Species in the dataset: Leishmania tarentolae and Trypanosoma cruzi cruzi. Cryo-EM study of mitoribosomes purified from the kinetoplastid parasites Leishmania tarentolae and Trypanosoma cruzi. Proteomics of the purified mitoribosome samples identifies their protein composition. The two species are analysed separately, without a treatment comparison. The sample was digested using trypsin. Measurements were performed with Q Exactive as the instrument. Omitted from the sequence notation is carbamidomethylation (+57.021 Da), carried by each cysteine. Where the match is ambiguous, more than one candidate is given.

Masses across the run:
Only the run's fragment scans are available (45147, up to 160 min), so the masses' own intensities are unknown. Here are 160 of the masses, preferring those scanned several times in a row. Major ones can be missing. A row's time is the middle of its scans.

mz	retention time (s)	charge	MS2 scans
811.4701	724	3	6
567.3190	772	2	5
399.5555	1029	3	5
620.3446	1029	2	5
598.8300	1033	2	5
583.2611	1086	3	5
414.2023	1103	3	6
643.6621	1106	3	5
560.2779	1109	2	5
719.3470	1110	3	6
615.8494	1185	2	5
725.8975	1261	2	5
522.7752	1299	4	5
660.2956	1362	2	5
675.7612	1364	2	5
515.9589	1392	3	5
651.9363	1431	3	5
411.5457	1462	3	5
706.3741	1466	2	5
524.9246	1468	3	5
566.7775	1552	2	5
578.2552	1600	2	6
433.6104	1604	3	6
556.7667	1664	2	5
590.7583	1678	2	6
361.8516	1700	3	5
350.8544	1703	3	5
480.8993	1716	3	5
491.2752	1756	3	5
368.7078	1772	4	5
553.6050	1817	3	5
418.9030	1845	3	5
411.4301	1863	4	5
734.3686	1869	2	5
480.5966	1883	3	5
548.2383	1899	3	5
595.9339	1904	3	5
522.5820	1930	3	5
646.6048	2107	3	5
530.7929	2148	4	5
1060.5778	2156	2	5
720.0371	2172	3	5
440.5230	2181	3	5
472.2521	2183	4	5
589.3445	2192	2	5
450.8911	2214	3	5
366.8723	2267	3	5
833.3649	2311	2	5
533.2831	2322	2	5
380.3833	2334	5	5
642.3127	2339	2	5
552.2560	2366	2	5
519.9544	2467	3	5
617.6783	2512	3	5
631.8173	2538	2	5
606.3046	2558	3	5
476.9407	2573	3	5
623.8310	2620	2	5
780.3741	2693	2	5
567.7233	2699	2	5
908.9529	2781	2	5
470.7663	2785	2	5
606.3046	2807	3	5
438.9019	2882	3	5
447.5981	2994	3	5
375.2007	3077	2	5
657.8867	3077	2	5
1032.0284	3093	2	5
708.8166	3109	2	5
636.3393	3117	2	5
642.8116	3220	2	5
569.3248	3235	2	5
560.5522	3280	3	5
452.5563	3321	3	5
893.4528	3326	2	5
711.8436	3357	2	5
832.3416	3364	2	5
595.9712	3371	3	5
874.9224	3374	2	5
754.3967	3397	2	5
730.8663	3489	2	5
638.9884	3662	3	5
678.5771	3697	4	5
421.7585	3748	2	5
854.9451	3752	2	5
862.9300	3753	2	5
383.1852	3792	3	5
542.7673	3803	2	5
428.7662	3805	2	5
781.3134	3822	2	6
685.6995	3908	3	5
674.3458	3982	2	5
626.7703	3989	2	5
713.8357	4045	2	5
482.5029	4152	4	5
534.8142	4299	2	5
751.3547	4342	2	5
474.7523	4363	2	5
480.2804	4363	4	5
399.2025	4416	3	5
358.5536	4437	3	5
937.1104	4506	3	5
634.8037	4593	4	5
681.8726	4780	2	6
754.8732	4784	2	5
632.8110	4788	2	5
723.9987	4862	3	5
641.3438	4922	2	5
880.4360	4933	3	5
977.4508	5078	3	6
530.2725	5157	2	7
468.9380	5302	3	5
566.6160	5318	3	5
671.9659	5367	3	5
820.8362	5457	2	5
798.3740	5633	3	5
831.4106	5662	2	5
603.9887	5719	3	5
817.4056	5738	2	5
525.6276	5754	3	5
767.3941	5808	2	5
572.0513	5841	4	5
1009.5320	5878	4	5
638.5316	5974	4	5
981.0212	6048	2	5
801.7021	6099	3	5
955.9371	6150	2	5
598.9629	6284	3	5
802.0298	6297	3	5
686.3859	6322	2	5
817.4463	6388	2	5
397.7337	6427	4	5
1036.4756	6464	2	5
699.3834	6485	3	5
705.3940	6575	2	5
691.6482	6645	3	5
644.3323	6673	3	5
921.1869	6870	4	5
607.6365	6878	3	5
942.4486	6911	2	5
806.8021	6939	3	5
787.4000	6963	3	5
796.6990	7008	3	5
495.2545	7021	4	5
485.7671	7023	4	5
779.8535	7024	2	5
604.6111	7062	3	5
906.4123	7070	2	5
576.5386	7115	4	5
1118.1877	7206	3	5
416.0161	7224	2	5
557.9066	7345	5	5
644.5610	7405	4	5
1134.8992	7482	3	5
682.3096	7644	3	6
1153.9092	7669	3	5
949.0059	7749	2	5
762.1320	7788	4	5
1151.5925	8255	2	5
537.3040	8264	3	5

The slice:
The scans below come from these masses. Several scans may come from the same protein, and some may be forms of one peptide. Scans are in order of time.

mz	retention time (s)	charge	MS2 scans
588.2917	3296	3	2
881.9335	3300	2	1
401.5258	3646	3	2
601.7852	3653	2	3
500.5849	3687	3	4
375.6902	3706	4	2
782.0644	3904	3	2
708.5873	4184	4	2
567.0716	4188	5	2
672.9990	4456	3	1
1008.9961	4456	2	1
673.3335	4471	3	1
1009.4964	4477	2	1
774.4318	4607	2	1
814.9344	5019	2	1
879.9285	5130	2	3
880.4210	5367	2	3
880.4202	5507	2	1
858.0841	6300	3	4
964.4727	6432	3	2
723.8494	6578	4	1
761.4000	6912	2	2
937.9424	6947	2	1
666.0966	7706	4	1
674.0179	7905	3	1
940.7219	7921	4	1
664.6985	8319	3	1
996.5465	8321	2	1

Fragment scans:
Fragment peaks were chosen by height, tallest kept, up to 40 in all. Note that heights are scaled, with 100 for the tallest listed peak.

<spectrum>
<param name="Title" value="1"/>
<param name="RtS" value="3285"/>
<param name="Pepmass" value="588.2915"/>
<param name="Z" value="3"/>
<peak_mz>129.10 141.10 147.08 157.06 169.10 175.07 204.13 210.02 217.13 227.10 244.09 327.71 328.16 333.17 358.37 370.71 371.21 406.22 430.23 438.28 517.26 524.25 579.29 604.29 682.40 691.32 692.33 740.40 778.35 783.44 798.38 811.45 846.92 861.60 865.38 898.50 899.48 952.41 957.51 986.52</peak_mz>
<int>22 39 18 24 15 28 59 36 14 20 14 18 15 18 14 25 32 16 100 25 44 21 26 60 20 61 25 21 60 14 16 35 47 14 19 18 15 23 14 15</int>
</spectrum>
Ions assigned:
| m/z | ion |
|---|---|
| 204.13 | y2 |
| 333.17 | y3 |
| 430.23 | y4 |
| 517.26 | y5 |
| 604.29 | y6 |
| 691.32 | y7 |
| 778.35 | y8 |
| 865.38 | y9 |
| 952.41 | y10 |
| 169.10 | b2 |
| 438.28 | b4 |
| 682.40 | b6 |
| 811.45 | b7 |
| 406.22 | b7++ |
| 129.10 | y1-H2O |
| 141.10 | a2 |
| 783.44 | a7 |
| 147.08 | int(SS-CO) |
| 157.06 | int(SS-H2O) |
| 175.07 | int(SS) |
| 227.10 | int(PE) |
| 740.40 | int(PIRPFE) |
Best hit: APIRPFESSSSSSPEGK [high, 99%]

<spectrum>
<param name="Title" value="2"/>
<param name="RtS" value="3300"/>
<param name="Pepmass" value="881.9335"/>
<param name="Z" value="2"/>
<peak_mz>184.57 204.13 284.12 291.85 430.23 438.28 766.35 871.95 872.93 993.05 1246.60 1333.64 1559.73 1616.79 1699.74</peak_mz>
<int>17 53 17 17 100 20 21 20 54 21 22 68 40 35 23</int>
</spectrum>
Same neutral mass as scan 1, at another charge and at about the same time. Shared peaks include scan 1's b4, y2 and y4.
Ions assigned:
| m/z | ion |
|---|---|
| 204.13 | y2 |
| 430.23 | y4 |
| 438.28 | b4 |
| 1246.60 | b12 |
| 1333.64 | b13 |
| 1559.73 | b15 |
| 1616.79 | b16 |
| 872.93 | prec-H2O++ |
Best hit: APIRPFESSSSSSPEGK [fairly high, 90%]

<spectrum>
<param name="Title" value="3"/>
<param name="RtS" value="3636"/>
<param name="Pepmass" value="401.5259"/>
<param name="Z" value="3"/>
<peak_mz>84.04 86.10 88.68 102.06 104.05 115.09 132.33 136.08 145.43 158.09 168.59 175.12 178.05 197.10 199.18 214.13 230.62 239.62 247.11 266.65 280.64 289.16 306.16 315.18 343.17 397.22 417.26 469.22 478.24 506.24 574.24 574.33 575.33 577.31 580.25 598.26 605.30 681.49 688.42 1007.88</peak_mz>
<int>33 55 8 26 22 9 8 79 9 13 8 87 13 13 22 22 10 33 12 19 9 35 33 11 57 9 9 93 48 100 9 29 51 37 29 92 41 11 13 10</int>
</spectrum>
Ions assigned:
| m/z | ion |
|---|---|
| 175.12 | y1 |
| 306.16 | y2 |
| 469.22 | y3 |
| 598.26 | y4 |
| 214.13 | b2 |
| 343.17 | b3 |
| 506.24 | b4 |
| 605.30 | b5 |
| 158.09 | y1-NH3 |
| 580.25 | y4-H2O |
| 197.10 | b2-NH3 |
| 315.18 | a3 |
| 478.24 | a4 |
| 577.31 | a5 |
| 84.04 | imm. E-H2O |
| 102.06 | imm. E |
| 104.05 | imm. M |
| 136.08 | imm. Y |
Best hit: GREYVEYMR [high, 99%]

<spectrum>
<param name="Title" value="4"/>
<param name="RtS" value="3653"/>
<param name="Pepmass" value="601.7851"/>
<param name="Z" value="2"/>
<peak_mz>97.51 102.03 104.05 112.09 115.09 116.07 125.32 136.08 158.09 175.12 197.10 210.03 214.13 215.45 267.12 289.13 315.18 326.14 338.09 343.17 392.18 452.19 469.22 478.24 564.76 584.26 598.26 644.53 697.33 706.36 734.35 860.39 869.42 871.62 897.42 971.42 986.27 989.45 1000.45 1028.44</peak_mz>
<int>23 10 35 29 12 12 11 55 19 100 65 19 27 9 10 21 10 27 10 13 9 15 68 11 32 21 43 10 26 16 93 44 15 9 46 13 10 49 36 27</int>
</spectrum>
Same neutral mass as scan 3, at another charge and at about the same time. The peaks in common include scan 3's b2, b3, y1, y3 and y4.
Ions assigned:
| m/z | ion |
|---|---|
| 175.12 | y1 |
| 469.22 | y3 |
| 598.26 | y4 |
| 697.33 | y5 |
| 860.39 | y6 |
| 989.45 | y7 |
| 214.13 | b2 |
| 343.17 | b3 |
| 734.35 | b6 |
| 1028.44 | b8 |
| 158.09 | y1-NH3 |
| 289.13 | y2-NH3 |
| 971.42 | y7-H2O |
| 564.76 | y8-NH3++ |
| 197.10 | b2-NH3 |
| 326.14 | b3-NH3 |
| 315.18 | a3 |
| 392.18 | int(EYV) |
| 104.05 | imm. M |
| 112.09 | imm. R-NH3 |
| 136.08 | imm. Y |
Best hit: GREYVEYMR [high, 99%]

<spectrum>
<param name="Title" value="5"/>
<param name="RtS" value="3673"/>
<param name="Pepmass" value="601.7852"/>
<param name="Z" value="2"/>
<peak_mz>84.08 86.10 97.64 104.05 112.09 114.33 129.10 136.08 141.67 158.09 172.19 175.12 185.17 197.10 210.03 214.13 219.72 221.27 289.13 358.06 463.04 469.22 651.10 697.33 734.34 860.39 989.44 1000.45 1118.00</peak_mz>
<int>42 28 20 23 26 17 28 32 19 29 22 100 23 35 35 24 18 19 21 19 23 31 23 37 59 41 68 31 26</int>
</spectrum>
Same neutral mass as scan 3, in a different charge state. Recurring here: scan 3's b2, y1 and y3.
Ions assigned:
| m/z | ion |
|---|---|
| 175.12 | y1 |
| 469.22 | y3 |
| 697.33 | y5 |
| 860.39 | y6 |
| 989.44 | y7 |
| 214.13 | b2 |
| 734.34 | b6 |
| 158.09 | y1-NH3 |
| 289.13 | y2-NH3 |
| 197.10 | b2-NH3 |
| 104.05 | imm. M |
| 112.09 | imm. R-NH3 |
| 136.08 | imm. Y |
Best hit: GREYVEYMR [high, 99%]

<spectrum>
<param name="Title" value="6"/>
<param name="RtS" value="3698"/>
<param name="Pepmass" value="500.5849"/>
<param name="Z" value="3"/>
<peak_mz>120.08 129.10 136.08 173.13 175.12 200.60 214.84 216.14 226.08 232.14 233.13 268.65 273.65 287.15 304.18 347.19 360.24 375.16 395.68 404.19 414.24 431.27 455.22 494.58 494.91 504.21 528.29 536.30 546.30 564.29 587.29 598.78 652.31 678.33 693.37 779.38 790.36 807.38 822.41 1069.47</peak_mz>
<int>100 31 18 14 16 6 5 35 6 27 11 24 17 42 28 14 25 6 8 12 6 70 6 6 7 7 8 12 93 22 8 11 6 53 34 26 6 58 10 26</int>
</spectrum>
Ions assigned:
| m/z | ion |
|---|---|
| 175.12 | y1 |
| 232.14 | y2 |
| 360.24 | y3 |
| 431.27 | y4 |
| 216.14 | y4++ |
| 546.30 | y5 |
| 273.65 | y5++ |
| 693.37 | y6 |
| 347.19 | y6++ |
| 822.41 | y7 |
| 598.78 | y10++ |
| 304.18 | b2 |
| 564.29 | b4 |
| 678.33 | b5 |
| 807.38 | b6 |
| 404.19 | b6++ |
| 1069.47 | b8 |
| 414.24 | y4-NH3 |
| 528.29 | y5-H2O |
| 287.15 | b2-NH3 |
| 790.36 | b6-NH3 |
| 395.68 | b6-NH3++ |
| 536.30 | a4 |
| 779.38 | a6 |
| 494.58 | prec-H2O+++ |
| 494.91 | prec-NH3+++ |
| 375.16 | int(PYN) |
| 504.21 | int(PYNE) |
| 120.08 | imm. F |
| 136.08 | imm. Y |
Best hit: FRPYNEFDAKGR [high, 99%]

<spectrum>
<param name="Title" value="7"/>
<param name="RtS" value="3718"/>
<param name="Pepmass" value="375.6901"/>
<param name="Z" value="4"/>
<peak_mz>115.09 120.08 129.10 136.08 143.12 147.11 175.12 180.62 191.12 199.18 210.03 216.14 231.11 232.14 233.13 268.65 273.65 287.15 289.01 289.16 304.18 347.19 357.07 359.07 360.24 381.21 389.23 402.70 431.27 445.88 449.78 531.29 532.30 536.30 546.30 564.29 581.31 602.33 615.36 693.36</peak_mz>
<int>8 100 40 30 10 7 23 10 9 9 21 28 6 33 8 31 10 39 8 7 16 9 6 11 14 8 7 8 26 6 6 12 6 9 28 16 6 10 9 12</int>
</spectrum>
Same neutral mass as scan 6, in a different charge state and at about the same time. Shared peaks include scan 6's y2, y3, y4, y4++, y5, y5++, y6 and y6++.
Ions assigned:
| m/z | ion |
|---|---|
| 175.12 | y1 |
| 232.14 | y2 |
| 360.24 | y3 |
| 180.62 | y3++ |
| 431.27 | y4 |
| 216.14 | y4++ |
| 546.30 | y5 |
| 273.65 | y5++ |
| 693.36 | y6 |
| 347.19 | y6++ |
| 304.18 | b2 |
| 564.29 | b4 |
| 402.70 | y7-H2O++ |
| 287.15 | b2-NH3 |
| 536.30 | a4 |
| 120.08 | imm. F |
| 136.08 | imm. Y |
Best hit: FRPYNEFDAKGR [high, 99%]

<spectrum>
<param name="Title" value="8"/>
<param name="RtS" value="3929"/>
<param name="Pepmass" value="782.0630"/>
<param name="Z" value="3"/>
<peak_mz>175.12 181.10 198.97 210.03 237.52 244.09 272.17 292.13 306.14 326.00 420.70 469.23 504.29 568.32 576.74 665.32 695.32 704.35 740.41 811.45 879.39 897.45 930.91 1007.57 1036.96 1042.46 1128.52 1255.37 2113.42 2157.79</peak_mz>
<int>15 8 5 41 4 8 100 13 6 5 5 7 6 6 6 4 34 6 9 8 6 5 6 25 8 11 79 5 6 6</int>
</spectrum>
Ions assigned:
| m/z | ion |
|---|---|
| 175.12 | y1 |
| 272.17 | y2 |
| 568.32 | y5 |
| 740.41 | y7 |
| 811.45 | y8 |
| 1007.57 | y10 |
| 504.29 | y10++ |
Best hit: GAAKTDASSSSLSSSPVAATPQAPR [fairly high, 90%]

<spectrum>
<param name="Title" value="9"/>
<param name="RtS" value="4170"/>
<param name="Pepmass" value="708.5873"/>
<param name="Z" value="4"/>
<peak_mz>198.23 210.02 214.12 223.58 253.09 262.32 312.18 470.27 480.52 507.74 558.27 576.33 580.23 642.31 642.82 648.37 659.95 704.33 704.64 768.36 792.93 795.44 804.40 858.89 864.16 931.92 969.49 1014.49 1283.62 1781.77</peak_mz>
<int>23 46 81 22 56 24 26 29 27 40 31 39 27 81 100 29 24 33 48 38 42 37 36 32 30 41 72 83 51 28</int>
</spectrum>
Ions assigned:
| m/z | ion |
|---|---|
| 312.18 | y2 |
| 1014.49 | y8 |
| 507.74 | y8++ |
| 558.27 | y9++ |
| 1283.62 | y11 |
| 642.31 | y11++ |
| 768.36 | y13++ |
| 931.92 | y16++ |
| 214.12 | b2 |
| 969.49 | b9 |
| 858.89 | b16++ |
| 804.40 | b8-H2O |
| 704.33 | prec-NH3++++ |
| 253.09 | int(HD) |
| 580.23 | int(PTEHD) |
Best hit: NVIHDGSVFPTEHDPATPTTHEHHR [fairly high, 90%]

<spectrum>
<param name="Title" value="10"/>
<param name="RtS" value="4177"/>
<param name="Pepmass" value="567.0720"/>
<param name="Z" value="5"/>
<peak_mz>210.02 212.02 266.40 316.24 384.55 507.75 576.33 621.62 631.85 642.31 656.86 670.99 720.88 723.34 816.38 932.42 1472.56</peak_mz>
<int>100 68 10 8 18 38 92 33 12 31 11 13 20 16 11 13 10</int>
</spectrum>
Ions assigned:
| m/z | ion |
|---|---|
| 816.38 | y6 |
| 507.75 | y8++ |
| 642.31 | y11++ |
| 621.62 | y16+++ |
| 723.34 | b7 |
Best hit: NVIHDGSVFPTEHDPATPTTHEHHR [low, 60%]

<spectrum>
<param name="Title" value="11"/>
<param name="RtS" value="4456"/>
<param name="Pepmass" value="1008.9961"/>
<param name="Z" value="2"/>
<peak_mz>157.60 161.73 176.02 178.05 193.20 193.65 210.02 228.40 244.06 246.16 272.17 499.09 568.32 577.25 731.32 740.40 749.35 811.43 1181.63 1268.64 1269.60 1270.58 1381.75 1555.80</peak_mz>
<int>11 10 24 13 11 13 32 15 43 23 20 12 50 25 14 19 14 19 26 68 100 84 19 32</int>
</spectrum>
Compared with scan 8, the neutral mass is about 327.19 Da lighter. The peaks in common include that scan's y2, y5, y7 and y8.
Ions assigned:
| m/z | ion |
|---|---|
| 272.17 | y2 |
| 568.32 | y5 |
| 740.40 | y7 |
| 811.43 | y8 |
| 1181.63 | y12 |
| 1268.64 | y13 |
| 1381.75 | y14 |
| 1555.80 | y16 |
| 731.32 | b8-H2O |
Best hit: TDASSSSLSSSPVAATPQAPR [fairly high, 90%]

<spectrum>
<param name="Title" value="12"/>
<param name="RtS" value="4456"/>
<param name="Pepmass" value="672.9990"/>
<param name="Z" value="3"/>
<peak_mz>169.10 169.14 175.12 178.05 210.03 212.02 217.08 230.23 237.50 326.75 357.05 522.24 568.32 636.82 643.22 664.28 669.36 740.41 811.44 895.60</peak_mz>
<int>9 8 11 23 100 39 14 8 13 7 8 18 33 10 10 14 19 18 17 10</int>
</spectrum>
Same neutral mass as scan 11, in a different charge state and at about the same time. Shared peaks include that scan's y5, y7 and y8.
Ions assigned:
| m/z | ion |
|---|---|
| 175.12 | y1 |
| 568.32 | y5 |
| 669.36 | y6 |
| 740.41 | y7 |
| 811.44 | y8 |
| 217.08 | b2 |
Best hit: TDASSSSLSSSPVAATPQAPR [fairly high, 90%]

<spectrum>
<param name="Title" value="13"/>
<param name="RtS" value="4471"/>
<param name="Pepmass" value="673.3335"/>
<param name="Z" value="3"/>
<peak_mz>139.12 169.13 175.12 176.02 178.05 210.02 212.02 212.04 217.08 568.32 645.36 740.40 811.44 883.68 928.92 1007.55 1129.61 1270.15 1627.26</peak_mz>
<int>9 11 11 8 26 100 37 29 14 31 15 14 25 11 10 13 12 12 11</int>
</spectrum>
Ions assigned:
| m/z | ion |
|---|---|
| 175.12 | y1 |
| 568.32 | y5 |
| 740.40 | y7 |
| 811.44 | y8 |
| 217.08 | b2 |
Best hit: TDASSSSLSSSPVAATPQAPR as its M+1 isotope [fairly high, 90%]

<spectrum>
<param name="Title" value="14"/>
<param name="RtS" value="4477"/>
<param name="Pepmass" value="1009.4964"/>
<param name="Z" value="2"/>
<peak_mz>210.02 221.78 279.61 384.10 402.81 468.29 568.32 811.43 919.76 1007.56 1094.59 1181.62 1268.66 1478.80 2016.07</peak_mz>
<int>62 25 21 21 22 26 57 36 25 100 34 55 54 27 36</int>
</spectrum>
Ions assigned:
| m/z | ion |
|---|---|
| 568.32 | y5 |
| 811.43 | y8 |
| 1007.56 | y10 |
| 1094.59 | y11 |
| 1181.62 | y12 |
| 1268.66 | y13 |
Best hit: TDASSSSLSSSPVAATPQAPR as its M+1 isotope [fairly high, 90%]

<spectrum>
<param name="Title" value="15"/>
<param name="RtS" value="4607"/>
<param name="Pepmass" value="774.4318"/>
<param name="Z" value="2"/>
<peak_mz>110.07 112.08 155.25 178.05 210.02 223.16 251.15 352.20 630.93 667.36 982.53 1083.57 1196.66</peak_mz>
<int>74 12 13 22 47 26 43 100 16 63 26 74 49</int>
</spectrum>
Ions assigned:
| m/z | ion |
|---|---|
| 982.53 | y9 |
| 1083.57 | y10 |
| 1196.66 | y11 |
| 667.36 | y12++ |
| 352.20 | b3 |
| 223.16 | int(IH-CO) |
| 251.15 | int(IH) |
| 110.07 | imm. H |
Best hit: TIHLTDIGLQTHAK [fairly high, 90%]

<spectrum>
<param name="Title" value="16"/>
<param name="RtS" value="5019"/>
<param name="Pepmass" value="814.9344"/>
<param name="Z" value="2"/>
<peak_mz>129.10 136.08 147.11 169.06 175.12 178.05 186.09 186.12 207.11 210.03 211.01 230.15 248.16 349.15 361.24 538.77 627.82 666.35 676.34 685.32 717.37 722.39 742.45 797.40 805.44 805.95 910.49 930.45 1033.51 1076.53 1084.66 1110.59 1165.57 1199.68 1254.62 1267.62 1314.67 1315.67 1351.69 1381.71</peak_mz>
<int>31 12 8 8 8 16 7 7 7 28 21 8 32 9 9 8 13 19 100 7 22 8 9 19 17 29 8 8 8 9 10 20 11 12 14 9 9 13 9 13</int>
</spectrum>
Ions assigned:
| m/z | ion |
|---|---|
| 147.11 | y1 |
| 248.16 | y2 |
| 361.24 | y3 |
| 1110.59 | y9 |
| 1314.67 | y11 |
| 186.09 | b2 |
| 1033.51 | b9 |
| 1267.62 | b11 |
| 129.10 | y1-H2O |
| 230.15 | y2-H2O |
| 169.06 | b2-NH3 |
| 136.08 | imm. Y |
| 1315.67 | y11 isotope |
Best hit: GQKGFPFRDAYLTK as its M+1 isotope [high, 99%]

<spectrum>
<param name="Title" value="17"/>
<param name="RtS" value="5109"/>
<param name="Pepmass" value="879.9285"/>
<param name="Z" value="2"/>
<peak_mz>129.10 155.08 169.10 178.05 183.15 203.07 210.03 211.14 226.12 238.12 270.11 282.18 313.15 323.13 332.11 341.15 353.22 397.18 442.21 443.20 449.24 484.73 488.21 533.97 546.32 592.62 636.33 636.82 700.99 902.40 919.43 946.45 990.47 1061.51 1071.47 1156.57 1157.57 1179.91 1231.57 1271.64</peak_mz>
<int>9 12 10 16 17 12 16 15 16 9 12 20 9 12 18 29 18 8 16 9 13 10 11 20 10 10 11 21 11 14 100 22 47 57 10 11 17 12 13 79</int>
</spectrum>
Ions assigned:
| m/z | ion |
|---|---|
| 449.24 | y4 |
| 919.43 | y8 |
| 990.47 | y9 |
| 1061.51 | y10 |
| 1271.64 | y12 |
| 636.33 | y12++ |
| 488.21 | b5 |
| 129.10 | y1-H2O |
| 902.40 | y8-NH3 |
| 1156.57 | y11-H2O |
| 155.08 | int(GP) |
| 169.10 | int(PA) |
| 183.15 | int(PI-CO) |
| 211.14 | int(PI) |
| 226.12 | int(PQ) |
| 270.11 | int(DGP) |
| 282.18 | int(API) |
| 341.15 | int(DGPA) |
| 353.22 | int(APIA) |
Best hit: FDGPAPIAAPQNMNSTK [fairly high, 90%]

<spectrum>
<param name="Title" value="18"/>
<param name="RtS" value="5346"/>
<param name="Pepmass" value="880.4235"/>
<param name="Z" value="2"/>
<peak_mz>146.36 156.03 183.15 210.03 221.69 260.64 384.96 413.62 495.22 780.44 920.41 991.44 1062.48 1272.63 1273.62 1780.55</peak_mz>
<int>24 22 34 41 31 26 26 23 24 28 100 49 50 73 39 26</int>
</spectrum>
Ions assigned:
| m/z | ion |
|---|---|
| 920.41 | y8 |
| 991.44 | y9 |
| 1062.48 | y10 |
| 1272.63 | y12 |
Best hit: FDGPAPIAAPQN[+0.9840]MNSTK [low, 45%]; else FDGPAPIAAPQNMN[+0.9840]STK [very low, 35%]; else FDGPAPIAAPQ[+0.9840]NMNSTK [very low, 5%]
The site of the modification is ambiguous.

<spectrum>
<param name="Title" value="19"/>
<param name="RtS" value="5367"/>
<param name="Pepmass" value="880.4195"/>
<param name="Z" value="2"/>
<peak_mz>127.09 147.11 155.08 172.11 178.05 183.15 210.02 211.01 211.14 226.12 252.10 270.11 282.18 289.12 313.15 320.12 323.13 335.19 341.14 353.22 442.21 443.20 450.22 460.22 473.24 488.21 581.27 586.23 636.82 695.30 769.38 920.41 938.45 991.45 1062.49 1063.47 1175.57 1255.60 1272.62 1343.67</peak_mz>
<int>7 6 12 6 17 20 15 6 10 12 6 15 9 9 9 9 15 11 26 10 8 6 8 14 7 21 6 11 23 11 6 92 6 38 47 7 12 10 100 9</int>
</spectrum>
Against scan 17, the neutral mass is about 0.98 Da heavier. Recurring here: that scan's b5. Moved by the same mass: scan 17's y4 to 450.22, y8 to 920.41, y9 to 991.45, y10 to 1062.49, y12 to 1272.62.
Ions assigned:
| m/z | ion |
|---|---|
| 147.11 | y1 |
| 335.19 | y3 |
| 450.22 | y4 |
| 581.27 | y5 |
| 695.30 | y6 |
| 920.41 | y8 |
| 991.45 | y9 |
| 1062.49 | y10 |
| 1175.57 | y11 |
| 1272.62 | y12 |
| 636.82 | y12++ |
| 1343.67 | y13 |
| 320.12 | b3 |
| 488.21 | b5 |
| 769.38 | b8 |
| 1255.60 | y12-NH3 |
| 460.22 | a5 |
| 127.09 | int(GP-CO) |
| 155.08 | int(GP) |
| 183.15 | int(PI-CO) |
| 211.14 | int(PI) |
| 226.12 | int(PQ) |
| 270.11 | int(DGP) |
| 282.18 | int(API) |
| 341.14 | int(DGPA) |
| 353.22 | int(APIA) |
| 586.23 | int(PQNMN[+0.9840]) |
Best hit: FDGPAPIAAPQNMN[+0.9840]STK [high, 98%]

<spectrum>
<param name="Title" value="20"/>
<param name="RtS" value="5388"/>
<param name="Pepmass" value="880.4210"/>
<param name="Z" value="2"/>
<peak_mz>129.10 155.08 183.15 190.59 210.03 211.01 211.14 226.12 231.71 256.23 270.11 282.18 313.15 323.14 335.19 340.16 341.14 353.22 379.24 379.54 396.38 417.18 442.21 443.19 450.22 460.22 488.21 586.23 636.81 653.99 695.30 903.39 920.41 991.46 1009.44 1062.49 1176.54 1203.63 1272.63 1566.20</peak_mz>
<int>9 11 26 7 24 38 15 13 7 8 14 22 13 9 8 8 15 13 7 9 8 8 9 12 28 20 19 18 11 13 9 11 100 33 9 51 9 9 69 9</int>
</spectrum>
The same precursor as scan 19 and at about the same time. The peaks in common include scan 19's y3, y4, y6, y8, y9, y10, y12 and y12++.
Ions assigned:
| m/z | ion |
|---|---|
| 335.19 | y3 |
| 450.22 | y4 |
| 695.30 | y6 |
| 920.41 | y8 |
| 991.46 | y9 |
| 1062.49 | y10 |
| 1272.63 | y12 |
| 636.81 | y12++ |
| 417.18 | b4 |
| 488.21 | b5 |
| 129.10 | y1-H2O |
| 903.39 | y8-NH3 |
| 460.22 | a5 |
| 155.08 | int(GP) |
| 183.15 | int(PI-CO) |
| 211.14 | int(PI) |
| 226.12 | int(PQ) |
| 270.11 | int(DGP) |
| 282.18 | int(API) |
| 340.16 | int(PQN) |
| 341.14 | int(DGPA) |
| 353.22 | int(APIA) |
| 379.24 | int(PAPI) |
| 586.23 | int(PQNMN[+0.9840]) |
Best hit: FDGPAPIAAPQNMN[+0.9840]STK [fairly high, 95%]

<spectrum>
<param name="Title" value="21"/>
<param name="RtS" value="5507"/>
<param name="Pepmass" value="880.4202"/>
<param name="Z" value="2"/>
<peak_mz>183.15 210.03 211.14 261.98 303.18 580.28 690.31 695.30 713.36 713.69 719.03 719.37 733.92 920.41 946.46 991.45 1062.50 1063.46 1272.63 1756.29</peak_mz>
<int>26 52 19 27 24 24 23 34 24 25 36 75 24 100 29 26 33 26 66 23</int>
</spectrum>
Same precursor as scan 19, but 2 min later. A modification may sit on another residue here, which would move the fragments between the two sites. Shared peaks include that scan's y6, y8, y9, y10 and y12.
Ions assigned:
| m/z | ion |
|---|---|
| 580.28 | y5 |
| 695.30 | y6 |
| 920.41 | y8 |
| 991.45 | y9 |
| 1062.50 | y10 |
| 1272.63 | y12 |
Best hit: FDGPAPIAAPQN[+0.9840]MNSTK [fairly high, 85%]

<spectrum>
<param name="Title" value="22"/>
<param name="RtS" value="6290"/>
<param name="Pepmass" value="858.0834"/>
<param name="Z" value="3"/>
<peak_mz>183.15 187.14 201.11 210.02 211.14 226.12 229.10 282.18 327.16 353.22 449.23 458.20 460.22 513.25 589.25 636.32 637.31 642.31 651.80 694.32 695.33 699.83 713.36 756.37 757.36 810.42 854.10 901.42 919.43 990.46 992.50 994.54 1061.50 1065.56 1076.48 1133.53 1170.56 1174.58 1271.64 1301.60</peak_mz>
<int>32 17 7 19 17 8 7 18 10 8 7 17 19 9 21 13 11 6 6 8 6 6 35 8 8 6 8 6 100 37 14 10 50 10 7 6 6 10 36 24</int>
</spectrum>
Compared with scan 17, the neutral mass is about 813.39 Da heavier. The peaks in common include that scan's y4, y8, y9, y10, y12 and y12++. Shifted by that mass: scan 17's b5 to 1301.60 (b12 here).
Ions assigned:
| m/z | ion |
|---|---|
| 449.23 | y4 |
| 694.32 | y6 |
| 919.43 | y8 |
| 460.22 | y8++ |
| 990.46 | y9 |
| 1061.50 | y10 |
| 1174.58 | y11 |
| 1271.64 | y12 |
| 636.32 | y12++ |
| 992.50 | y19++ |
| 229.10 | b2 |
| 458.20 | b4 |
| 589.25 | b5 |
| 1076.48 | b9 |
| 1301.60 | b12 |
| 699.83 | b13++ |
| 756.37 | b14++ |
| 901.42 | y8-H2O |
| 201.11 | a2 |
| 183.15 | int(PI-CO) |
| 211.14 | int(PI) |
| 226.12 | int(PQ) |
| 282.18 | int(API) |
| 327.16 | int(PTQ) |
| 353.22 | int(APIA) |
Best hit: MPTQMPKFDGPAPIAAPQNMNSTK [high, 99%]

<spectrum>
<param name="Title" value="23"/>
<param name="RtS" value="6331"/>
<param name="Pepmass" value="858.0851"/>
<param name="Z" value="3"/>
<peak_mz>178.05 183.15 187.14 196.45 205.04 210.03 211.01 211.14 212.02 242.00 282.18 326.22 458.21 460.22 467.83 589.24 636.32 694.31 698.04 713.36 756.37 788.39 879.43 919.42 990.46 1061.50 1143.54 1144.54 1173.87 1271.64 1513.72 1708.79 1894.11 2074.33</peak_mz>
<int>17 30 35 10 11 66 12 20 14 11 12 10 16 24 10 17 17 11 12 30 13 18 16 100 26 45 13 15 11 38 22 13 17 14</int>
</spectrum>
Same precursor as scan 22. The peaks in common include scan 22's b14++, y6, y8, y8++, y9, y10, y12 and y12++.
Ions assigned:
| m/z | ion |
|---|---|
| 694.31 | y6 |
| 919.42 | y8 |
| 460.22 | y8++ |
| 990.46 | y9 |
| 1061.50 | y10 |
| 1271.64 | y12 |
| 636.32 | y12++ |
| 458.21 | b4 |
| 589.24 | b5 |
| 756.37 | b14++ |
| 183.15 | int(PI-CO) |
| 211.14 | int(PI) |
| 282.18 | int(API) |
Best hit: MPTQMPKFDGPAPIAAPQNMNSTK [fairly high, 90%]

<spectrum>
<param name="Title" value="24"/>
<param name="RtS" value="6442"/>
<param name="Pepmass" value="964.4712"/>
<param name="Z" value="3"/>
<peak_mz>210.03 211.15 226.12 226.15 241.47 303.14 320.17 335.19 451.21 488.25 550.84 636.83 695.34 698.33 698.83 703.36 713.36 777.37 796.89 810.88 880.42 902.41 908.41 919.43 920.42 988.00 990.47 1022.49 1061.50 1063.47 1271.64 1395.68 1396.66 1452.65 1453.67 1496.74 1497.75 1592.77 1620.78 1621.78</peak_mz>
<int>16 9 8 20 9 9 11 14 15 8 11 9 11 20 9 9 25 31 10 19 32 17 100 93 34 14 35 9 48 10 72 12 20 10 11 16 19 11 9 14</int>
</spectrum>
Relative to scan 23, the neutral mass is about 319.16 Da heavier. Shared peaks include scan 23's y8, y9, y10 and y12. Shifted by that mass: that scan's b4 to 777.37 (b6 here), b5 to 908.41 (b7 here).
Ions assigned:
| m/z | ion |
|---|---|
| 335.19 | y3 |
| 919.43 | y8 |
| 990.47 | y9 |
| 1061.50 | y10 |
| 1271.64 | y12 |
| 1496.74 | y15 |
| 320.17 | b2 |
| 451.21 | b3 |
| 777.37 | b6 |
| 908.41 | b7 |
| 698.33 | b11++ |
| 1620.78 | b14 |
| 810.88 | b14++ |
| 902.41 | y8-NH3 |
| 303.14 | b2-NH3 |
| 880.42 | a7 |
| 1592.77 | a14 |
| 211.15 | int(PI) |
| 226.12 | int(PQ) |
| 226.15 | int(PK) |
| 488.25 | int(PKFD) |
| 1497.75 | y15 isotope |
| 1621.78 | b14 isotope |
Best hit: YRMPTQMPKFDGPAPIAAPQNMNSTK [fairly high, 90%]

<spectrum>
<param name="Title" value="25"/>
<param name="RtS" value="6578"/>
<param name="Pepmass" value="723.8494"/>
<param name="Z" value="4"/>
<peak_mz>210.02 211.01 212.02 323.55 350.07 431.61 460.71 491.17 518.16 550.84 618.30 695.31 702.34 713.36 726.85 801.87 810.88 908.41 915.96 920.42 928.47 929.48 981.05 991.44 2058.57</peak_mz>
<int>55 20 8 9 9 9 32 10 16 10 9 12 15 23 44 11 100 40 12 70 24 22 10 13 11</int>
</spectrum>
Ions assigned:
| m/z | ion |
|---|---|
| 695.31 | y6 |
| 920.42 | y8 |
| 460.71 | y8++ |
| 991.44 | y9 |
| 908.41 | b7 |
| 726.85 | b12++ |
| 810.88 | b14++ |
| 915.96 | b16++ |
| 801.87 | b14-H2O++ |
Best hit: YRMPTQMPKFDGPAPIAAPQN[+0.9840]MNSTK [low, 45%]; else YRMPTQMPKFDGPAPIAAPQNMN[+0.9840]STK [low, 40%]
The site of the modification is ambiguous.

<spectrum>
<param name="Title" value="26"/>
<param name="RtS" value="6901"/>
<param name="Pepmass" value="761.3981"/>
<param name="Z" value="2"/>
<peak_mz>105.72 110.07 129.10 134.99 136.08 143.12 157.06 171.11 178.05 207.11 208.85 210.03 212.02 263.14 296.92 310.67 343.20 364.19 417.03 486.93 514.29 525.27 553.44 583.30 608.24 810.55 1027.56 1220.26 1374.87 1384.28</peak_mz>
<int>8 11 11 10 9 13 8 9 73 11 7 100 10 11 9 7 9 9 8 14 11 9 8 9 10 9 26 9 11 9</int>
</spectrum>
Ions assigned:
| m/z | ion |
|---|---|
| 1027.56 | y9 |
| 514.29 | y9++ |
| 263.14 | b2 |
| 364.19 | b3 |
| 110.07 | imm. H |
| 136.08 | imm. Y |
Best hit: VYTMPSALFSHIR [low, 60%]

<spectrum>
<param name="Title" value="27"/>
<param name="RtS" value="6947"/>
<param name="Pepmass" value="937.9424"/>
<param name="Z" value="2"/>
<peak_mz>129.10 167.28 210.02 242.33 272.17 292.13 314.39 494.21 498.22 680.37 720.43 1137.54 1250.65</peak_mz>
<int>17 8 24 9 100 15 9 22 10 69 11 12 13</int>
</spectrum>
Ions assigned:
| m/z | ion |
|---|---|
| 272.17 | y2 |
| 680.37 | y6 |
| 1137.54 | y11 |
| 1250.65 | y12 |
| 494.21 | b4 |
| 292.13 | int(YQ) |
Best hit: MAYQMIVDGADPPVDPR [fairly high, 90%]

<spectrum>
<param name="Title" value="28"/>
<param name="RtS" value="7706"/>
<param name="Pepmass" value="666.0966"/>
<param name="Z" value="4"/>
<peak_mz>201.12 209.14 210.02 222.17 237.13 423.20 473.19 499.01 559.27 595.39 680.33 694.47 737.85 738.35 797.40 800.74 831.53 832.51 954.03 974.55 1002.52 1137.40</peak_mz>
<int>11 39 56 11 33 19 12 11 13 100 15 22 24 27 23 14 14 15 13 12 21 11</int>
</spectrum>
Ions assigned:
| m/z | ion |
|---|---|
| 595.39 | y5 |
| 694.47 | y6 |
| 831.53 | y7 |
| 237.13 | b2 |
| 423.20 | b4 |
| 559.27 | b10++ |
| 680.33 | b12++ |
| 737.85 | b13++ |
| 797.40 | b21+++ |
| 209.14 | a2 |
| 473.19 | int(DLED) |
| 738.35 | b13++ isotope |
Best hit: HVADVHTEIDLEDVEQHVPLLPR [fairly high, 90%]

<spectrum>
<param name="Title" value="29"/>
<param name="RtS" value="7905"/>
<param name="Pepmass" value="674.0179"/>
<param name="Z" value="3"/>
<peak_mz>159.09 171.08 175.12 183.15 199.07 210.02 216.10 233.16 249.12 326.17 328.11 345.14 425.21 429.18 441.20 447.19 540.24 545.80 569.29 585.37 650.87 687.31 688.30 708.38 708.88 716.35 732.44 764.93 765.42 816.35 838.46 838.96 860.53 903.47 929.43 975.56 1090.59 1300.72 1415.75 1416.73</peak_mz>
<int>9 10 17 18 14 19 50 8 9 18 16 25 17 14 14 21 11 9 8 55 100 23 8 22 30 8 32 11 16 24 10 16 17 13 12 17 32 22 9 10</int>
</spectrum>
Ions assigned:
| m/z | ion |
|---|---|
| 175.12 | y1 |
| 585.37 | y5 |
| 732.44 | y6 |
| 860.53 | y7 |
| 975.56 | y8 |
| 1090.59 | y9 |
| 545.80 | y9++ |
| 1300.72 | y11 |
| 650.87 | y11++ |
| 1415.75 | y12 |
| 708.38 | y12++ |
| 764.93 | y13++ |
| 838.46 | y14++ |
| 216.10 | b2 |
| 345.14 | b3 |
| 199.07 | b2-NH3 |
| 328.11 | b3-NH3 |
| 326.17 | int(IDP) |
| 441.20 | int(DPID) |
| 569.29 | int(PIDDK) |
| 708.88 | y12++ isotope |
| 765.42 | y13++ isotope |
| 838.96 | y14++ isotope |
Best hit: TNEFIDPIDDKFPLSIR [high, 99%]

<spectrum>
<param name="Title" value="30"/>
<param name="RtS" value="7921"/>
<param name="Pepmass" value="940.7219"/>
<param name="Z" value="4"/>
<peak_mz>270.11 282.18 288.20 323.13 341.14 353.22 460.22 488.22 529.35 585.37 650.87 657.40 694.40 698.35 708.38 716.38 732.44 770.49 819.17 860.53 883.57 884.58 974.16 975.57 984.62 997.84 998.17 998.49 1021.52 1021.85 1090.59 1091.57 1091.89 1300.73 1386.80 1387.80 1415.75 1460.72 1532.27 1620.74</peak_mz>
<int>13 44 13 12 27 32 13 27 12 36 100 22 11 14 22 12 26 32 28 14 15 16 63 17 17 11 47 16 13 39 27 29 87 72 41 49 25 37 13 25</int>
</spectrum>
Compared with scan 29, this peptide measures about 1739.83 Da heavier. Shared peaks include scan 29's y6, y7, y8, y9, y11, y11++, y12 and y12++.
Ions assigned:
| m/z | ion |
|---|---|
| 288.20 | y2 |
| 585.37 | y5 |
| 732.44 | y6 |
| 860.53 | y7 |
| 975.57 | y8 |
| 1090.59 | y9 |
| 1300.73 | y11 |
| 650.87 | y11++ |
| 1415.75 | y12 |
| 708.38 | y12++ |
| 1460.72 | y25++ |
| 974.16 | y25+++ |
| 997.84 | y26+++ |
| 1021.52 | y27+++ |
| 1091.57 | y29+++ |
| 488.22 | b5 |
| 698.35 | b7 |
| 460.22 | a5 |
| 270.11 | int(DGP) |
| 282.18 | int(API) |
| 341.14 | int(DGPA) |
| 353.22 | int(APIA) |
| 1021.85 | y27+++ isotope |
Best hit: FDGPAPIAAPQNMNSTKTNEFIDPIDDKFPLSIR [fairly high, 90%]

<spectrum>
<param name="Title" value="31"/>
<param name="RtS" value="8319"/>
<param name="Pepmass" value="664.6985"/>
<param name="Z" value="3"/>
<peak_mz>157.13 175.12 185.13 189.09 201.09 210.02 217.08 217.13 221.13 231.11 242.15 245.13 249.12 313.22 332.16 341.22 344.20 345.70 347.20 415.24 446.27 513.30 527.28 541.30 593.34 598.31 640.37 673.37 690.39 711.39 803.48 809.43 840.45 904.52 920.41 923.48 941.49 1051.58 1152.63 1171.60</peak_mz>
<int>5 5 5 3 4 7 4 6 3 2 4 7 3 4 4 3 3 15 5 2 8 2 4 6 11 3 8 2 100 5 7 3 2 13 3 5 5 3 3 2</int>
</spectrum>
Ions assigned:
| m/z | ion |
|---|---|
| 175.12 | y1 |
| 347.20 | y3 |
| 446.27 | y4 |
| 593.34 | y5 |
| 690.39 | y6 |
| 345.70 | y6++ |
| 803.48 | y7 |
| 904.52 | y8 |
| 1051.58 | y9 |
| 1152.63 | y10 |
| 185.13 | b2 |
| 242.15 | b3 |
| 341.22 | b4 |
| 541.30 | b6 |
| 640.37 | b7 |
| 711.39 | b8 |
| 840.45 | b9 |
| 941.49 | b10 |
| 673.37 | y6-NH3 |
| 923.48 | b10-H2O |
| 1171.60 | b12-H2O |
| 157.13 | a2 |
| 313.22 | a4 |
| 513.30 | a6 |
| 201.09 | int(EA) |
| 217.13 | int(PF-CO) |
| 221.13 | int(TF-CO) |
| 231.11 | int(TF-H2O) |
| 245.13 | int(PF) |
| 249.12 | int(TF) |
| 344.20 | int(PFV) |
| 415.24 | int(PFVA) |
Best hit: LAGVEAVAETFTIPFVATR [high, 99%]

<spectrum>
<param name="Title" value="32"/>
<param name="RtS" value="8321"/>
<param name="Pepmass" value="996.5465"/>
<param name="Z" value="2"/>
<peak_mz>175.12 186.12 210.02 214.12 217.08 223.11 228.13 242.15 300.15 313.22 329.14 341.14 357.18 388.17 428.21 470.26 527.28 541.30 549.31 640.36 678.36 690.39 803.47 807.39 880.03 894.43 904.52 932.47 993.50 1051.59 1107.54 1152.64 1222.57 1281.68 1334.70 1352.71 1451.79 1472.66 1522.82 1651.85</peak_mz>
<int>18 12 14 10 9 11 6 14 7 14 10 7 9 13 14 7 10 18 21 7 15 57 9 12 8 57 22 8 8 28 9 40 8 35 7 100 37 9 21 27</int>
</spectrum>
The same neutral mass as scan 31, in a different charge state and at about the same time. Shared peaks include scan 31's b6, b7, y1, y6, y7, y8, y9 and y10.
Ions assigned:
| m/z | ion |
|---|---|
| 175.12 | y1 |
| 690.39 | y6 |
| 803.47 | y7 |
| 904.52 | y8 |
| 1051.59 | y9 |
| 1152.64 | y10 |
| 1281.68 | y11 |
| 1352.71 | y12 |
| 1451.79 | y13 |
| 1522.82 | y14 |
| 1651.85 | y15 |
| 242.15 | b3 |
| 470.26 | b5 |
| 541.30 | b6 |
| 640.36 | b7 |
| 1334.70 | y12-H2O |
| 228.13 | int(AGV) |
| 300.15 | int(VEA) |
| 357.18 | int(AGVE) |
Best hit: LAGVEAVAETFTIPFVATR [high, 99%]

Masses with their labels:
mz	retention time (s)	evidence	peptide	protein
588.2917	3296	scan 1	APIRPFESSSSSSPEGK	Putative mitochondrial RNA binding protein 1 (A0A2V2X038)
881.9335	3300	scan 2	APIRPFESSSSSSPEGK	Putative mitochondrial RNA binding protein 1 (A0A2V2X038)
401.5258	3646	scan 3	GREYVEYMR	LysM domain-containing protein (Q4DEM5)
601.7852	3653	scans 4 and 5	GREYVEYMR	LysM domain-containing protein (Q4DEM5)
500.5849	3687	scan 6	FRPYNEFDAKGR	LysM domain-containing protein (Q4DEM5)
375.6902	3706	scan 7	FRPYNEFDAKGR	LysM domain-containing protein (Q4DEM5)
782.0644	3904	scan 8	GAAKTDASSSSLSSSPVAATPQAPR	Putative mitochondrial RNA binding protein 1 (A0A2V2X038)
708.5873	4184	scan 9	NVIHDGSVFPTEHDPATPTTHEHHR	a variant or close relative of LysM domain-containing protein (Q4DEM5)
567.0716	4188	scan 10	NVIHDGSVFPTEHDPATPTTHEHHR (uncertain)	a variant or close relative of LysM domain-containing protein (Q4DEM5), if the peptide is right
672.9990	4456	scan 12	TDASSSSLSSSPVAATPQAPR	Putative mitochondrial RNA binding protein 1 (A0A2V2X038)
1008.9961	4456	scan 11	TDASSSSLSSSPVAATPQAPR	Putative mitochondrial RNA binding protein 1 (A0A2V2X038)
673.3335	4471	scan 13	TDASSSSLSSSPVAATPQAPR as its M+1 isotope	Putative mitochondrial RNA binding protein 1 (A0A2V2X038)
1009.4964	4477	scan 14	TDASSSSLSSSPVAATPQAPR as its M+1 isotope	Putative mitochondrial RNA binding protein 1 (A0A2V2X038)
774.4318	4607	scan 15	TIHLTDIGLQTHAK	Putative mitochondrial RNA binding protein 1 (A0A2V2X038)
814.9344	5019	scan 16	GQKGFPFRDAYLTK as its M+1 isotope	LysM domain-containing protein (Q4DEM5)
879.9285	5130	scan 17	FDGPAPIAAPQNMNSTK	LysM domain-containing protein (Q4DEM5)
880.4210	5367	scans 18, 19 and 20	FDGPAPIAAPQNMN[+0.9840]STK	LysM domain-containing protein (Q4DEM5)
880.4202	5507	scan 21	FDGPAPIAAPQN[+0.9840]MNSTK	LysM domain-containing protein (Q4DEM5)
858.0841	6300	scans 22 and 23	MPTQMPKFDGPAPIAAPQNMNSTK	LysM domain-containing protein (Q4DEM5)
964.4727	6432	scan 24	YRMPTQMPKFDGPAPIAAPQNMNSTK	LysM domain-containing protein (Q4DEM5)
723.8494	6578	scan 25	YRMPTQMPKFDGPAPIAAPQN[+0.9840]MNSTK (site uncertain)	LysM domain-containing protein (Q4DEM5)
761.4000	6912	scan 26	VYTMPSALFSHIR (uncertain)	Putative mitochondrial RNA binding protein 1 (A0A2V2X038), if the peptide is right
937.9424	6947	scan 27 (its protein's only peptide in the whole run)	MAYQMIVDGADPPVDPR	Uncharacterized protein (A0A7J6XNW2) (rests on one peptide)
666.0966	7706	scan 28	HVADVHTEIDLEDVEQHVPLLPR	Putative mitochondrial RNA binding protein 1 (A0A2V2X038)
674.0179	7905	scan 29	TNEFIDPIDDKFPLSIR	LysM domain-containing protein (Q4DEM5)
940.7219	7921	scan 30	FDGPAPIAAPQNMNSTKTNEFIDPIDDKFPLSIR	LysM domain-containing protein (Q4DEM5)
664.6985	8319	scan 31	LAGVEAVAETFTIPFVATR	Putative mitochondrial RNA binding protein 1 (A0A2V2X038)
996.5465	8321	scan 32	LAGVEAVAETFTIPFVATR	Putative mitochondrial RNA binding protein 1 (A0A2V2X038)

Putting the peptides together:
- Scans 1, 2, 8, 11, 12, 13, 14, 15, 28, 31 and 32: 6 peptides of Putative mitochondrial RNA binding protein 1 (C3747_41g114, A0A2V2X038, Trypanosoma cruzi). These scans cover residues 151-173, 192-210, 440-453 and 481-522 of its 538 residues. Scan 26 may belong here too.
- Scans 3, 4, 5, 6, 7, 9, 16, 17, 18, 19, 20, 21, 22, 23, 24, 25, 29 and 30: 9 peptides of LysM domain-containing protein (Tc00.1047053507941.10, Q4DEM5, Trypanosoma cruzi) or of its close relatives. Scan 10 may belong here too.